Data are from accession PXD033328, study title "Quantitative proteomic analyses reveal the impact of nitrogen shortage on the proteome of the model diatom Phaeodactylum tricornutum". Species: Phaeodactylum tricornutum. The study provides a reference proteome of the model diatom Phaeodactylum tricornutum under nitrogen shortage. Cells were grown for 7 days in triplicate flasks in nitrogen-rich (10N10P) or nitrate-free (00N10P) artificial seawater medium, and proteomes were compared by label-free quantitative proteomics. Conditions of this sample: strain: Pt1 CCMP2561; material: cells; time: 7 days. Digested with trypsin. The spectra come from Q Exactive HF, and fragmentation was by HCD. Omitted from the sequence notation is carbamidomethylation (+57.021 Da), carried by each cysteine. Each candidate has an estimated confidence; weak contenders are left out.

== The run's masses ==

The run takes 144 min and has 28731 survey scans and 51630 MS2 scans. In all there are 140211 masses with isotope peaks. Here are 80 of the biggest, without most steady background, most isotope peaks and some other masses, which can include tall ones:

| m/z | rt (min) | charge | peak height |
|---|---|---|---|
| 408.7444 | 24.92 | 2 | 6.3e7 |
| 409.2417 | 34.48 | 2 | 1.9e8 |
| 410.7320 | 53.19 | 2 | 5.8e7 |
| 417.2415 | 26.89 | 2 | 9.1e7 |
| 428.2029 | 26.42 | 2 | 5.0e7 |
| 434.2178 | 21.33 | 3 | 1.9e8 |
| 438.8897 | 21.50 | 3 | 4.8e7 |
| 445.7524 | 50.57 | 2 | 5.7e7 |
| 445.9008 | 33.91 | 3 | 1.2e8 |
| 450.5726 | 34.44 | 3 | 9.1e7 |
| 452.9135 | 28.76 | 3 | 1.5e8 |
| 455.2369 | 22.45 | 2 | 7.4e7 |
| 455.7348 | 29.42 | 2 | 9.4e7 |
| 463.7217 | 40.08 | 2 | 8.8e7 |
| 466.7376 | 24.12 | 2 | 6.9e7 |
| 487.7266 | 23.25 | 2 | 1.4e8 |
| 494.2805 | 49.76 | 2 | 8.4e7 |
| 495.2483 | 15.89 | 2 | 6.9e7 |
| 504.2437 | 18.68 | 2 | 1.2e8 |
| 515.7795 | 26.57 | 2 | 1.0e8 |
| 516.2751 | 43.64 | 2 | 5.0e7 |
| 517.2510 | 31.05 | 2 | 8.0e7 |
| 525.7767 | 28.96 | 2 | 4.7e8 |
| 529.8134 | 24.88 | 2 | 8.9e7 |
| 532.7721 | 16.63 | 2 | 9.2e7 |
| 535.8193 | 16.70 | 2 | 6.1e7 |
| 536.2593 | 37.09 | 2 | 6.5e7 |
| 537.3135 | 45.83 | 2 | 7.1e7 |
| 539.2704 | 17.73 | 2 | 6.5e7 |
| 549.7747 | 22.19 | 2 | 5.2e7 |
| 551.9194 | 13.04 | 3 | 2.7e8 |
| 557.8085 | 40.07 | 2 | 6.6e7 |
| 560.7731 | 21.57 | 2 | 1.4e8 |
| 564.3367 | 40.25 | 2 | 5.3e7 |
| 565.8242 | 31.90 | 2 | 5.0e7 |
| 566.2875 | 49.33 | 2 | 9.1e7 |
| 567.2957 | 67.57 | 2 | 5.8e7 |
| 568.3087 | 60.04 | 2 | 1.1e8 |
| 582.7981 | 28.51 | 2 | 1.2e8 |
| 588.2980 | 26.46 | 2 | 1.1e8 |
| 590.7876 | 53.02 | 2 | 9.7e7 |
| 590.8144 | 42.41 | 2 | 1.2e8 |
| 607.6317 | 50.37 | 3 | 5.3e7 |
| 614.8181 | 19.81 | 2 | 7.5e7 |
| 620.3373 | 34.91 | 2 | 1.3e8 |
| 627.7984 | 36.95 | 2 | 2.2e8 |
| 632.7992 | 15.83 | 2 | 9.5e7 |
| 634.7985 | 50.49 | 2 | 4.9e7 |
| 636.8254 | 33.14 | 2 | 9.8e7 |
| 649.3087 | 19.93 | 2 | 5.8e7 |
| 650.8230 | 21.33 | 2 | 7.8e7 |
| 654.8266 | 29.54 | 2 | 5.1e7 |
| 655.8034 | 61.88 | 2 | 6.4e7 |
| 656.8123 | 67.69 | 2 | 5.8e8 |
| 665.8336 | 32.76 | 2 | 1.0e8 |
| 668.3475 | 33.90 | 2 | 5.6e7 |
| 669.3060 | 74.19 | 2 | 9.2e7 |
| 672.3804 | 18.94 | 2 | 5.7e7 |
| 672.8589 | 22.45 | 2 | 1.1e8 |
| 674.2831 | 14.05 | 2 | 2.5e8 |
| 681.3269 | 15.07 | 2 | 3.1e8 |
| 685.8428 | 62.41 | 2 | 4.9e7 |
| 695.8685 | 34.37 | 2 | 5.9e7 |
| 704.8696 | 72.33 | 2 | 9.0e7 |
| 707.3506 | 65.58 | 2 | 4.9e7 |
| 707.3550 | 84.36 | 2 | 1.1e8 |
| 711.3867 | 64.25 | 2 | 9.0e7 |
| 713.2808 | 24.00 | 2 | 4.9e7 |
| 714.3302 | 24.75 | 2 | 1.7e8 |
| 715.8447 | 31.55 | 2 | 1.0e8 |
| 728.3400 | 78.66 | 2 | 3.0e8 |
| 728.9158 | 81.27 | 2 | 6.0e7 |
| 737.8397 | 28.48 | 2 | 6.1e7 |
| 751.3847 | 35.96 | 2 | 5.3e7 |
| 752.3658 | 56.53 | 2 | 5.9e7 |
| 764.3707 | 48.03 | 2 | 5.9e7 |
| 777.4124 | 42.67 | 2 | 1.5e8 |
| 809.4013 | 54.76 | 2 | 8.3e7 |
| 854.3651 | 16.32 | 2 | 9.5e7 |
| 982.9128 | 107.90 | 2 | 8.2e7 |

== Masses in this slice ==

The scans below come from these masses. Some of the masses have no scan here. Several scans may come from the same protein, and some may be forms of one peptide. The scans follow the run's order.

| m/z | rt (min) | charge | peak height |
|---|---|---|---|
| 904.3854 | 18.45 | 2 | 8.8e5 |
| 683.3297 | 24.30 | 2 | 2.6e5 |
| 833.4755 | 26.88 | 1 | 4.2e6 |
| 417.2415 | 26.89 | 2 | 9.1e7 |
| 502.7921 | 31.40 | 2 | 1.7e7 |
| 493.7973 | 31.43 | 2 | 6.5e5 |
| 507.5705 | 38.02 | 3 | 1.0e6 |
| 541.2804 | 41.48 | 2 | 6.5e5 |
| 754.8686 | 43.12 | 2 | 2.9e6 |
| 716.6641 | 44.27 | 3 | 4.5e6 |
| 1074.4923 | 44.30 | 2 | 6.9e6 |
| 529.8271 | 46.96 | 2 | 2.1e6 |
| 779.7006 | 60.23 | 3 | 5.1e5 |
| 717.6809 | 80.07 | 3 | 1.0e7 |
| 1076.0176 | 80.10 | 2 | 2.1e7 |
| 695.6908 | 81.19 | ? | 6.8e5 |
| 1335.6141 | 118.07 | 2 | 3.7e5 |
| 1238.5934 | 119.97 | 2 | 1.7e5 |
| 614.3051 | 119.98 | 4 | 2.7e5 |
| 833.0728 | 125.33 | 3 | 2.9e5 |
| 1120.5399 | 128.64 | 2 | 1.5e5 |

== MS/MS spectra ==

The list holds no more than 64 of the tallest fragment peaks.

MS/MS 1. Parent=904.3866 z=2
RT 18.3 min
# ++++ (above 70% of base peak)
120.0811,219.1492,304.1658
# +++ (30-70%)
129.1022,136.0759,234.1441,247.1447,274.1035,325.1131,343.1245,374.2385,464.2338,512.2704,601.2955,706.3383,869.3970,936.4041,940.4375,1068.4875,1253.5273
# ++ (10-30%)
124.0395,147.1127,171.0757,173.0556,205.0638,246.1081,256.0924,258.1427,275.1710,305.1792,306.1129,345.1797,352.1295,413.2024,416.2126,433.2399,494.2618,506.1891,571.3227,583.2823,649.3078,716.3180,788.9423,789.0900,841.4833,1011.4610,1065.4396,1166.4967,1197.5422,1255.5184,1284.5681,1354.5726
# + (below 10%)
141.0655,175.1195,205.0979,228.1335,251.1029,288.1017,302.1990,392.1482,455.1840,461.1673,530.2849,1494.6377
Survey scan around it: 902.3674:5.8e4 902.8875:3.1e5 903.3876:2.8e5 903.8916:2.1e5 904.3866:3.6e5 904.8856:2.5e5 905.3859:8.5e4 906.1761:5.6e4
Identified fragments: {"y7": 706.3383, "y2": 234.1441, "y8": 869.3970, "y9": 940.4375, "y11": 1068.4875, "y1-H2O": 129.1022, "b4-H2O": 343.1245, "imm(Y)": 136.0759, "b3": 274.1035, "y1": 147.1127, "y3": 305.1792, "y4-NH3": 416.2126, "y13": 1284.5681, "b3-H2O": 256.0924, "y12": 1197.5422, "y10": 1011.4610, "y6": 649.3078, "a3": 246.1081, "y4": 433.2399, "b5-H2O": 506.1891, "b2": 173.0556}
Plausible peptides:
#1 DGTSYSEGAAYGTDQASK (prob. 99%)

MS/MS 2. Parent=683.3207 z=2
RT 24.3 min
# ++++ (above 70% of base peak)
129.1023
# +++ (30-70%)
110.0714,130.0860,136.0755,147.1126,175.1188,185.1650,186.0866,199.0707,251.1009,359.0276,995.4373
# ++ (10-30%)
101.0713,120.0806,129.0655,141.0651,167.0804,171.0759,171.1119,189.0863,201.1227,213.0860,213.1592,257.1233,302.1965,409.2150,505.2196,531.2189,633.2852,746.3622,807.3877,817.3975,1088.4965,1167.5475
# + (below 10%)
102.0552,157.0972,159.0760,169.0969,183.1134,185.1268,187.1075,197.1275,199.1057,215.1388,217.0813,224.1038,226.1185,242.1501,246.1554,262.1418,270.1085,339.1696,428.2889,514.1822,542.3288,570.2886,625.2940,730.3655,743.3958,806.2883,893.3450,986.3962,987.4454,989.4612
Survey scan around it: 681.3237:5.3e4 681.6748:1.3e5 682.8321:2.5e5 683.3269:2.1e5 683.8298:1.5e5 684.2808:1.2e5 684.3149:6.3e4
Identified fragments: {"y1-H2O": 129.1023, "y1": 147.1126, "b2-H2O": 199.0707, "y1-NH3": 130.0860, "imm(F)": 120.0806, "y7": 817.3975, "y5": 633.2852, "imm(Q)": 101.0713, "y6": 746.3622, "a2": 189.0863, "b5-H2O": 531.2189, "y4": 505.2196, "b2": 217.0813, "a1": 102.0552, "b3-H2O": 270.1085, "y2": 262.1418}
Plausible peptides:
#1 ESANFAIQDQDK (prob. 99%)

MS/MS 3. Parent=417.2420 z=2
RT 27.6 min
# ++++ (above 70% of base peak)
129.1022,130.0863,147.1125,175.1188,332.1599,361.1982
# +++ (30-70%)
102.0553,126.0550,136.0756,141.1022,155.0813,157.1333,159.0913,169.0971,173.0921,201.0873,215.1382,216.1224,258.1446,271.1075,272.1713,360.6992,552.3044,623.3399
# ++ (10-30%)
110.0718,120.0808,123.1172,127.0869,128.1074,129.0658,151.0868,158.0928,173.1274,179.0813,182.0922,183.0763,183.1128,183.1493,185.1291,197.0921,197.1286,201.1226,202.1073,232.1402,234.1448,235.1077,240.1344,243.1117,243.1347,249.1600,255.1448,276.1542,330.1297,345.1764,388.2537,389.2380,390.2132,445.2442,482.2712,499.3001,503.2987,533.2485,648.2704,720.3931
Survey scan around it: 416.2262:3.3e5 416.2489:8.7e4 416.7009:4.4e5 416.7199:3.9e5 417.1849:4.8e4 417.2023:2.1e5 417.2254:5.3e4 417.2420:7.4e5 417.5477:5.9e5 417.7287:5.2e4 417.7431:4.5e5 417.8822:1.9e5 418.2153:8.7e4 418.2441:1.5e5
Identified fragments: {"y1-H2O": 129.1022, "y1": 147.1125, "y1-NH3": 130.0863, "internal PAY": 332.1599, "y5": 623.3399, "imm(Y)": 136.0756, "imm(E)": 102.0553, "y2-H2O": 258.1446, "y6^2+": 360.6992, "y4": 552.3044, "y2": 276.1542, "y6": 720.3931, "y3": 389.2380, "a2": 183.1493, "b4": 445.2442}
Plausible peptides:
#1 LPAYIEK (prob. 99%)

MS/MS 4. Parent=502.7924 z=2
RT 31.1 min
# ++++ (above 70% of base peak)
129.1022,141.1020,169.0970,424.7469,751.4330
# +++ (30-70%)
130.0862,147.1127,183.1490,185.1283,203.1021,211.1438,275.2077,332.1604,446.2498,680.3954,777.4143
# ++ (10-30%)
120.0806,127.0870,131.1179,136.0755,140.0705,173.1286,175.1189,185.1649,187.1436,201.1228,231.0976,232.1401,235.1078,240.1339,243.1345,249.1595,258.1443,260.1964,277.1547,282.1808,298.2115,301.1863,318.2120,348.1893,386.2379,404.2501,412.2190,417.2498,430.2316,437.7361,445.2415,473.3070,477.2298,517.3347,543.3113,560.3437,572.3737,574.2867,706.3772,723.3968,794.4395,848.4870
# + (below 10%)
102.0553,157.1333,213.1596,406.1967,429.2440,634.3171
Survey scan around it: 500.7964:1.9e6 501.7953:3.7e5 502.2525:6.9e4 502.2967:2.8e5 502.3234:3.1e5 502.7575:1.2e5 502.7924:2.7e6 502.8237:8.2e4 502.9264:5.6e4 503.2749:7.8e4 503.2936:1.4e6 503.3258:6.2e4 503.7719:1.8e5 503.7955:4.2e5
Identified fragments: {"a1": 129.1022, "y7^2+": 424.7469, "y6": 751.4330, "y5": 680.3954, "y1": 147.1127, "internal PAY": 332.1604, "y2": 275.2077, "y1-NH3": 130.0862, "y7": 848.4870, "y4": 517.3347, "imm(Y)": 136.0755, "internal PAYIE": 574.2867, "internal PAYI": 445.2415, "y3": 404.2501, "y3-H2O": 386.2379, "internal AYI": 348.1893, "internal YIE": 406.1967, "imm(E)": 102.0553}
Plausible peptides:
#1 [Carbamyl]-LPAYIEKK (prob. 40%)
#2 LPAYIEK[Carbamyl]K (prob. 40%)
Same sequence; the site is what is uncertain.

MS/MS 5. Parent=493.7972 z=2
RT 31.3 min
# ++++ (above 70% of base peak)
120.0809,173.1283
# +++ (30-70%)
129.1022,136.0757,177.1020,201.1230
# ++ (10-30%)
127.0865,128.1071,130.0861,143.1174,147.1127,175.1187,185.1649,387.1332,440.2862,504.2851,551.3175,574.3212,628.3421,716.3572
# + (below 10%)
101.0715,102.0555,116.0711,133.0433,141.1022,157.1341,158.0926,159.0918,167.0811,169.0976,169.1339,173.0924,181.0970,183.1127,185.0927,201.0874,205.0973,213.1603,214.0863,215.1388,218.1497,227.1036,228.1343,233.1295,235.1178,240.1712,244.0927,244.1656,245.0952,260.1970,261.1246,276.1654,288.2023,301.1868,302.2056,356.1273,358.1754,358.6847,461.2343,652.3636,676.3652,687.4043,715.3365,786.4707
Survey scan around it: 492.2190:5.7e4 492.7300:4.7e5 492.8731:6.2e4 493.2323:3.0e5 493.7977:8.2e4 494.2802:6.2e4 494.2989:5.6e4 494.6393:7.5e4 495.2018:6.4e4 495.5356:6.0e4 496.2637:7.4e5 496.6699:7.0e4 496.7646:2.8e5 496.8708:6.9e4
Identified fragments: {"a2": 173.1283, "y1-H2O": 129.1022, "b2": 201.1230, "y1": 147.1127, "internal VILN": 440.2862, "y1-NH3": 130.0861, "y5": 574.3212, "y2": 218.1497, "y7": 786.4707, "imm(E)": 102.0555, "b2-H2O": 183.1127, "y6": 687.4043, "y4": 461.2343}
Plausible peptides:
#1 TVVILNEAK (prob. 99%)

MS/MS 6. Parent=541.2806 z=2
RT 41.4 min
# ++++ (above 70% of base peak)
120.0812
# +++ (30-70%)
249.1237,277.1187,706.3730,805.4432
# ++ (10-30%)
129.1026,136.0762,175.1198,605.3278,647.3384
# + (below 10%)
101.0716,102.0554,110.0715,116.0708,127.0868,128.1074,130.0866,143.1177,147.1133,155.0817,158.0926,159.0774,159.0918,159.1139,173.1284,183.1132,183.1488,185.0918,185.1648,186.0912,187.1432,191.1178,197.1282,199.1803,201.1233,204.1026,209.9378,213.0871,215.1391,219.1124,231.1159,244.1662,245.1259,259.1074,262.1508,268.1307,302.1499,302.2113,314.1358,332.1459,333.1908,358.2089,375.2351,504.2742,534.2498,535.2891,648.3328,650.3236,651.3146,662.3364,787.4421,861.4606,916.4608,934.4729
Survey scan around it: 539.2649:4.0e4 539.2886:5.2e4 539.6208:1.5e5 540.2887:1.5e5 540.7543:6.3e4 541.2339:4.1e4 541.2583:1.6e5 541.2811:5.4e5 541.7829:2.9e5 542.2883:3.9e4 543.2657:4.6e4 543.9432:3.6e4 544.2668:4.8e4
Identified fragments: {"imm(F)": 120.0812, "a2": 249.1237, "y6": 706.3730, "y7": 805.4432, "b2": 277.1187, "y1": 175.1198, "y5": 605.3278, "y3": 375.2351, "internal VT": 201.1233, "imm(E)": 102.0554, "y1-NH3": 158.0926, "internal VT-CO": 173.1284, "b2-H2O": 259.1074, "y8": 934.4729, "y4": 504.2742, "internal TTE-H2O": 314.1358, "internal VT-H2O": 183.1132, "y2-NH3": 245.1259, "y3-NH3": 358.2089, "y2": 262.1508, "y8-H2O": 916.4608, "y7-H2O": 787.4421, "internal TTE": 332.1459}
Plausible peptides:
#1 FEVTTELSR (prob. 99%)

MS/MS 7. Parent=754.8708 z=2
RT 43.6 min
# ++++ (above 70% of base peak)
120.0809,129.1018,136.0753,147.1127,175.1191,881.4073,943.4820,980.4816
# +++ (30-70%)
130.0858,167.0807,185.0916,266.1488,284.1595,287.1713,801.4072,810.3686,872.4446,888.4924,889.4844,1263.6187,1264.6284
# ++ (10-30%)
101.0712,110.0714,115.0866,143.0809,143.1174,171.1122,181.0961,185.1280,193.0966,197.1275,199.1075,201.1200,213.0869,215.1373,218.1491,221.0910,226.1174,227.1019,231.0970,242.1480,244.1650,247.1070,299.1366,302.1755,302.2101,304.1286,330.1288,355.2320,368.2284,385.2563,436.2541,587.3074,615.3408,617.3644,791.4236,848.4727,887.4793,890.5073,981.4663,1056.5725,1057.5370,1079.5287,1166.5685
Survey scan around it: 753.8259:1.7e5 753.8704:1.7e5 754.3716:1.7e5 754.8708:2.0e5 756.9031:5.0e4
Identified fragments: {"y1": 175.1191, "imm(Y)": 136.0753, "y9": 943.4820, "y7": 801.4072, "y8": 872.4446, "y3": 385.2563, "y10": 1056.5725, "b3-H2O": 304.1286, "a2": 193.0966, "y3-NH3": 368.2284, "b2": 221.0910, "y5": 615.3408}
Plausible peptides:
#1 GYTEIAAGETEPLR picked at isotope +2 (prob. 90%)

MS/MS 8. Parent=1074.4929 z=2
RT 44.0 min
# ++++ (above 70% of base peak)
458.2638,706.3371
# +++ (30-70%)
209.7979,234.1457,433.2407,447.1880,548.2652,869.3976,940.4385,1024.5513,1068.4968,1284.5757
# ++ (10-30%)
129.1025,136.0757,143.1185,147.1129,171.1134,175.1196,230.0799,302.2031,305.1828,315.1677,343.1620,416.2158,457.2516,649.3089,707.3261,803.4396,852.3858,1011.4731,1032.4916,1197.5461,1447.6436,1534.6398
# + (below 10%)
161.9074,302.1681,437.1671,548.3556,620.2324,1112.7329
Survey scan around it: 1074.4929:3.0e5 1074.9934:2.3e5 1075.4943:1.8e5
Relative to scan 1, the neutral mass is about 340.21 Da heavier. The peaks in common include that scan's y6, y7, y8, y9, y10, y11, y12 and y13.
Identified fragments: {"y7": 706.3371, "y8": 869.3976, "y11": 1068.4968, "y9": 940.4385, "y13": 1284.5757, "y5": 548.2652, "y2": 234.1457, "y4": 433.2407, "y1-H2O": 129.1025, "a2": 143.1185, "imm(Y)": 136.0757, "y3": 305.1828, "y12": 1197.5461, "b2": 171.1134, "y10": 1011.4731, "y4-NH3": 416.2158, "y14": 1447.6436, "y6": 649.3089, "internal IGDG": 343.1620, "y8-NH3": 852.3858, "y1": 147.1129, "internal YSEG": 437.1671}
Plausible peptides:
#1 GLIGDGTSYSEGAAYGTDQASK (prob. 99%)

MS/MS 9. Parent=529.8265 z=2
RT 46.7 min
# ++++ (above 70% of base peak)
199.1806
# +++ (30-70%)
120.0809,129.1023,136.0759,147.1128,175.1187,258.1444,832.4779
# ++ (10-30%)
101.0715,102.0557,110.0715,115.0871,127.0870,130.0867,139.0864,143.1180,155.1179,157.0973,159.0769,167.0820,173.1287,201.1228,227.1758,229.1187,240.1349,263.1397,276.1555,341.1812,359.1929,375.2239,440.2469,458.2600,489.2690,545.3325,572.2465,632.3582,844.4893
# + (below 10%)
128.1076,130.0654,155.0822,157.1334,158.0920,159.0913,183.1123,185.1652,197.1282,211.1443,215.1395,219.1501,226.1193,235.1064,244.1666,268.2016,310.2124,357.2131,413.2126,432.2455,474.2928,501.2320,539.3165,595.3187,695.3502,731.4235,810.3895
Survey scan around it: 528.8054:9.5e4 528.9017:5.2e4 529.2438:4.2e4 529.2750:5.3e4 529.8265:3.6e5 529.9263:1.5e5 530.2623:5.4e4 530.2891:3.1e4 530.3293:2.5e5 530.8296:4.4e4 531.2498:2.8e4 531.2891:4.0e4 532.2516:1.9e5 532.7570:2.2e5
Identified fragments: {"a2": 199.1806, "y1-H2O": 129.1023, "y1": 147.1128, "y2-H2O": 258.1444, "y8": 832.4779, "y6": 632.3582, "y3": 375.2239, "b2": 227.1758, "y1-NH3": 130.0867, "y2": 276.1555, "internal TVSA": 359.1929, "imm(E)": 102.0557, "y5": 545.3325, "y3-H2O": 357.2131, "b3-H2O": 310.2124, "y7": 731.4235, "y4": 474.2928}
Plausible peptides:
#1 LITVSAVVEK (prob. 99%)

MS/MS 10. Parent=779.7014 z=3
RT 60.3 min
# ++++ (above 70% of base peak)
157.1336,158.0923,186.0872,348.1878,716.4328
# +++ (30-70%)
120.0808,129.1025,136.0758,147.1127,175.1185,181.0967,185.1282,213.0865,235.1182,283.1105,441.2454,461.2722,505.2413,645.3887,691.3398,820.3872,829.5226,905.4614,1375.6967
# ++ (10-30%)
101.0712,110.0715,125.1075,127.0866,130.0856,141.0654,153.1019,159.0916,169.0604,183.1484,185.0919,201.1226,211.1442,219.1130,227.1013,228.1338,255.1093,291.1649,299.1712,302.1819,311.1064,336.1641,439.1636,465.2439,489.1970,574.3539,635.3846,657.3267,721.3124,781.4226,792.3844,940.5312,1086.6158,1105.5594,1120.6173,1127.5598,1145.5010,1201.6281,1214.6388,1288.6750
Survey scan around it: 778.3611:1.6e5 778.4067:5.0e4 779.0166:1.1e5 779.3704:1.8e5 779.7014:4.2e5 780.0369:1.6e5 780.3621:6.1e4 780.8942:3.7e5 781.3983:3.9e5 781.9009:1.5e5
Identified fragments: {"a2": 157.1336, "y1-H2O": 129.1025, "imm(F)": 120.0808, "y5": 505.2413, "y1": 147.1127, "b8": 820.3872, "b2": 185.1282, "y5-CH4SO": 441.2454, "y1-NH3": 130.0856, "b3": 299.1712, "y11-CH4SO": 1145.5010, "y7": 721.3124, "imm(H)": 110.0715}
Plausible peptides:
#1 ALNADPHTPPLPDFETDGPM[Oxidation]GK picked at isotope +1 (prob. 85%)

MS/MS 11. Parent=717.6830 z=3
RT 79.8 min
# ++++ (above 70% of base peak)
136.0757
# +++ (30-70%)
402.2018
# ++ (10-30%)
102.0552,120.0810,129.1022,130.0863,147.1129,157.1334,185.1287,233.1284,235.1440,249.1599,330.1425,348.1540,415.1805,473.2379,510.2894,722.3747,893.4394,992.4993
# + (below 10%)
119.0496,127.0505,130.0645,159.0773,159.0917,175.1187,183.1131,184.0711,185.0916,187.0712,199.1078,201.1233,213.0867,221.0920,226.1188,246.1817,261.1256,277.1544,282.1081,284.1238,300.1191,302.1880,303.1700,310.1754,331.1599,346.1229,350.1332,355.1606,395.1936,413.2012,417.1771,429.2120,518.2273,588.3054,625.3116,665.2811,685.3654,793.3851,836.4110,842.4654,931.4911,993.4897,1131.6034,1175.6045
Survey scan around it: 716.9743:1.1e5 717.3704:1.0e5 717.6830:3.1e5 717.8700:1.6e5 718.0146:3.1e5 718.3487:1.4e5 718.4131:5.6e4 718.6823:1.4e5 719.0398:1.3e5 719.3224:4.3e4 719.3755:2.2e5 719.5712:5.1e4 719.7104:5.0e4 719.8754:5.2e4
Identified fragments: {"imm(Y)": 136.0757, "y6": 722.3747, "a2": 249.1599, "y1-H2O": 129.1022, "y1": 147.1129, "y8": 893.4394, "internal YSP-H2O": 330.1425, "y4": 510.2894, "y1-NH3": 130.0863, "internal YSP": 348.1540, "imm(E)": 102.0552, "y9": 992.4993, "b2": 277.1544, "y2": 310.1754, "internal YGE": 350.1332, "internal PDS": 300.1191, "internal PDS-H2O": 282.1081, "internal PDSL": 413.2012, "y7": 836.4110, "y5": 625.3116}
Plausible peptides:
#1 LYSPYSVYGEVGNPDSLYK (prob. 99%)

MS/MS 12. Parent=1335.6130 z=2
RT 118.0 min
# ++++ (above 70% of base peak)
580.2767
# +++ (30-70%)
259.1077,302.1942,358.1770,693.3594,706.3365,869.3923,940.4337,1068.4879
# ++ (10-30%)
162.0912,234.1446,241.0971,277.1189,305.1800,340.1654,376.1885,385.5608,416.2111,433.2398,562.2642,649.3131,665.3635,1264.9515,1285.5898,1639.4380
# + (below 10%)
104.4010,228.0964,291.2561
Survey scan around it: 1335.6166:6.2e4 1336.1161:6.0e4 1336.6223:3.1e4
Identified fragments: {"b5": 580.2767, "b2-H2O": 259.1077, "b3-H2O": 358.1770, "y7": 706.3365, "y8": 869.3923, "b6": 693.3594, "y9": 940.4337, "y11": 1068.4879, "b5-H2O": 562.2642, "y4": 433.2398, "a1": 162.0912, "b2": 277.1189, "b3": 376.1885, "a6": 665.3635, "y2": 234.1446, "y4-NH3": 416.2111, "y6": 649.3131, "y3": 305.1800}
Plausible peptides:
#1 [Acetyl]-FSVFGLIGDGTSYSEGAAYGTDQASK (prob. 40%)

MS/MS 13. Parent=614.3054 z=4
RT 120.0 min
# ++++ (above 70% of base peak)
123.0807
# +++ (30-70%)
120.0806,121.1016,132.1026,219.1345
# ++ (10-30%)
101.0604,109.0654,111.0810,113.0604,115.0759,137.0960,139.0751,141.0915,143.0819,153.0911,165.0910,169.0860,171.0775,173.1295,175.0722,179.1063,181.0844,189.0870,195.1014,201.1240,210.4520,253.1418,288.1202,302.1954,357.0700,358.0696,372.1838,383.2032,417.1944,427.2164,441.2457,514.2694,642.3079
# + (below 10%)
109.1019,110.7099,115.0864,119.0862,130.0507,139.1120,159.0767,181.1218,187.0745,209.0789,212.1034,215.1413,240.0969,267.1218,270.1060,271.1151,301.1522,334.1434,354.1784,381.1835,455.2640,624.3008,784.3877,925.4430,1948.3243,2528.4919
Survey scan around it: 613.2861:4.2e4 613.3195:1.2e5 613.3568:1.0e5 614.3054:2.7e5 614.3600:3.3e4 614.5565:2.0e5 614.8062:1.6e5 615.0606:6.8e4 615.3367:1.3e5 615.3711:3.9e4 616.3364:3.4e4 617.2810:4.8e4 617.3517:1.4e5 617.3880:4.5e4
Identified fragments: {"b2-H2O^2+": 120.0806, "y2": 219.1345, "y1": 132.1026, "internal DTIS": 417.1944, "b6": 642.3079, "b9-H2O^2+": 427.2164, "y2-H2O": 201.1240, "b3": 372.1838, "b6-H2O": 624.3008, "b10-NH3": 925.4430, "b3-H2O": 354.1784, "b8": 784.3877}
Plausible peptides:
#1 QKDQAAAASAAADTISTLDAFTSSL (prob. 60%)

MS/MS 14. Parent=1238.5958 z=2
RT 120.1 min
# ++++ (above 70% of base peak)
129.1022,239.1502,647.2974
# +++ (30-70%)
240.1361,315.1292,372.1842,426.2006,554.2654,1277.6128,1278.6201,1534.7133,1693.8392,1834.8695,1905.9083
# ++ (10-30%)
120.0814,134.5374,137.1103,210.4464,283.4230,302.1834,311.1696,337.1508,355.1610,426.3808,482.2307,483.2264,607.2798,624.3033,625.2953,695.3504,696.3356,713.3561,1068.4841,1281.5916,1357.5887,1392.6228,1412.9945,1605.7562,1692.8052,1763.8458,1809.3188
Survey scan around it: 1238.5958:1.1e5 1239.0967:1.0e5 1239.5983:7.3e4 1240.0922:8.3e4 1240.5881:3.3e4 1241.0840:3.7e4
Identified fragments: {"b2-H2O": 239.1502, "y12 isotope": 1278.6201, "y12": 1277.6128, "y19": 1834.8695, "b2-NH3": 240.1361, "b5-NH3": 554.2654, "internal DQA": 315.1292, "y15": 1534.7133, "b3": 372.1842, "y20": 1905.9083, "b6-H2O": 624.3033, "b6-NH3": 625.2953, "y18": 1763.8458, "y17": 1692.8052, "b7-NH3": 696.3356, "b7": 713.3561, "b3-NH3": 355.1610, "b7-H2O": 695.3504, "b4-H2O": 482.2307, "b4-NH3": 483.2264, "y16": 1605.7562, "imm(F)": 120.0814, "y13": 1392.6228}
Plausible peptides:
#1 QKDQAAAASAAADTISTLDAFTSSL, carrying a sodium ion in place of a proton (+21.982 Da) at an undetermined site (prob. 40%)

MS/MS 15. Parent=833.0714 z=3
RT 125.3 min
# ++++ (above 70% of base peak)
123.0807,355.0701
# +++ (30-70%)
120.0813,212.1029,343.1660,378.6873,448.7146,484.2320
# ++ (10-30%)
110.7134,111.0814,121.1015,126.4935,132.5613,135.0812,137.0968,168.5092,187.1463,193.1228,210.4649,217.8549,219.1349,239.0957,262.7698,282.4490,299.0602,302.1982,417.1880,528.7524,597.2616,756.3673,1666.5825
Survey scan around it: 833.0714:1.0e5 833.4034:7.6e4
Identified fragments: {"b9-H2O^2+": 448.7146, "b10-H2O^2+": 484.2320, "b7^2+": 378.6873, "imm(F)": 120.0813, "b6^2+": 343.1660, "y2": 219.1349, "b7": 756.3673, "b5-NH3": 597.2616}
Plausible peptides:
#1 QK[Carbamyl]DQAAAASAAADTISTLDAFTSSL (prob. 30%)
#2 [Carbamyl]-QKDQAAAASAAADTISTLDAFTSSL (prob. 5%)
Same sequence; the site is what is uncertain.

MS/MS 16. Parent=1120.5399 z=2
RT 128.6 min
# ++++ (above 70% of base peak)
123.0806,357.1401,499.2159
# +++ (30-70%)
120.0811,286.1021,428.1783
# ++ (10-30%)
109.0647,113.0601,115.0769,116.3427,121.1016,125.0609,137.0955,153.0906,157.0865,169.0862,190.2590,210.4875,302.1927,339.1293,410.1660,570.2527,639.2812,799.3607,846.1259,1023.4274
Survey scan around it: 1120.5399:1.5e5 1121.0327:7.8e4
Identified fragments: {"b5": 499.2159, "b3": 357.1401, "b4": 428.1783, "imm(F)": 120.0811, "b2": 286.1021, "b6": 570.2527, "b4-H2O": 410.1660, "b3-H2O": 339.1293, "b9": 799.3607}
Plausible peptides:
#1 [Acetyl]-DQAAAASAAADTISTLDAFTSSL (prob. 40%)

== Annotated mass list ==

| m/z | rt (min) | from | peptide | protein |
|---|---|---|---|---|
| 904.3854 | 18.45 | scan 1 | DGTSYSEGAAYGTDQASK | Uncharacterized protein (A0A8J9S4S7) |
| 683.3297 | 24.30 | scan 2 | ESANFAIQDQDK | Glucosylceramidase (B7G0E9) |
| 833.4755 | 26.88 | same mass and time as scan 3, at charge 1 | LPAYIEK | Uncharacterized protein (A0A8J9S4S7) |
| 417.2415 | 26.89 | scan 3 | LPAYIEK | Uncharacterized protein (A0A8J9S4S7) |
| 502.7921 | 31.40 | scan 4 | [Carbamyl]-LPAYIEKK (site uncertain) | Uncharacterized protein (A0A8J9S4S7) |
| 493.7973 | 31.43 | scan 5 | TVVILNEAK | Glucosylceramidase (B7G0E9) |
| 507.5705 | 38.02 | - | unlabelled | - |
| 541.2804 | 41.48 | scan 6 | FEVTTELSR | Uncharacterized protein (A0A8J9S4S7) |
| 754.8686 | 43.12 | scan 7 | GYTEIAAGETEPLR picked at isotope +2 | Glucosylceramidase (B7G0E9) |
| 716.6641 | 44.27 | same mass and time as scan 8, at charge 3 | GLIGDGTSYSEGAAYGTDQASK | Uncharacterized protein (A0A8J9S4S7) |
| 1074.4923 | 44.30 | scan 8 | GLIGDGTSYSEGAAYGTDQASK | Uncharacterized protein (A0A8J9S4S7) |
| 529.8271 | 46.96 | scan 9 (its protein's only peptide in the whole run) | LITVSAVVEK | 40S ribosomal protein S25 (A0A8J9X164) (rests on one peptide) |
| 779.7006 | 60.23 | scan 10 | ALNADPHTPPLPDFETDGPM[Oxidation]GK picked at isotope +1 | Glucosylceramidase (B7G0E9) |
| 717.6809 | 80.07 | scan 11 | LYSPYSVYGEVGNPDSLYK | Uncharacterized protein (A0A8J9S4S7) |
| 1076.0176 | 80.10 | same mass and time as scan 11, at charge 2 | LYSPYSVYGEVGNPDSLYK | Uncharacterized protein (A0A8J9S4S7) |
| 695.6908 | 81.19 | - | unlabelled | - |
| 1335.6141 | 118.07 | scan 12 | [Acetyl]-FSVFGLIGDGTSYSEGAAYGTDQASK (only a guess) | Uncharacterized protein (A0A8J9S4S7), if the peptide is right |
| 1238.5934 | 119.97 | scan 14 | QKDQAAAASAAADTISTLDAFTSSL with a sodium ion in place of a proton (+21.982 Da) (unlocalised) (only a guess) | Uncharacterized protein (A0A8J9S4S7), if the peptide is right |
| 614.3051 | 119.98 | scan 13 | QKDQAAAASAAADTISTLDAFTSSL (uncertain) | Uncharacterized protein (A0A8J9S4S7), if the peptide is right |
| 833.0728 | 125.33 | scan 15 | QK[Carbamyl]DQAAAASAAADTISTLDAFTSSL (only a guess) | Uncharacterized protein (A0A8J9S4S7), if the peptide is right |
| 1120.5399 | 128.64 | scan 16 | [Acetyl]-DQAAAASAAADTISTLDAFTSSL (only a guess) | Uncharacterized protein (A0A8J9S4S7), if the peptide is right |

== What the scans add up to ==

- Scans 1, 3, 4, 6, 8 and 11: 6 peptides of Uncharacterized protein (PTTT1_LOCUS10776, A0A8J9S4S7). These scans cover residues 38-78, 102-109 and 112-120 of its 182 residues. Scans 12, 13, 14, 15 and 16 may belong here too.
- Scans 2, 5, 7 and 10: 4 peptides of Glucosylceramidase (PHATRDRAFT_54536, B7G0E9). These scans cover residues 7-20, 541-562 and 821-841 of its 859 residues.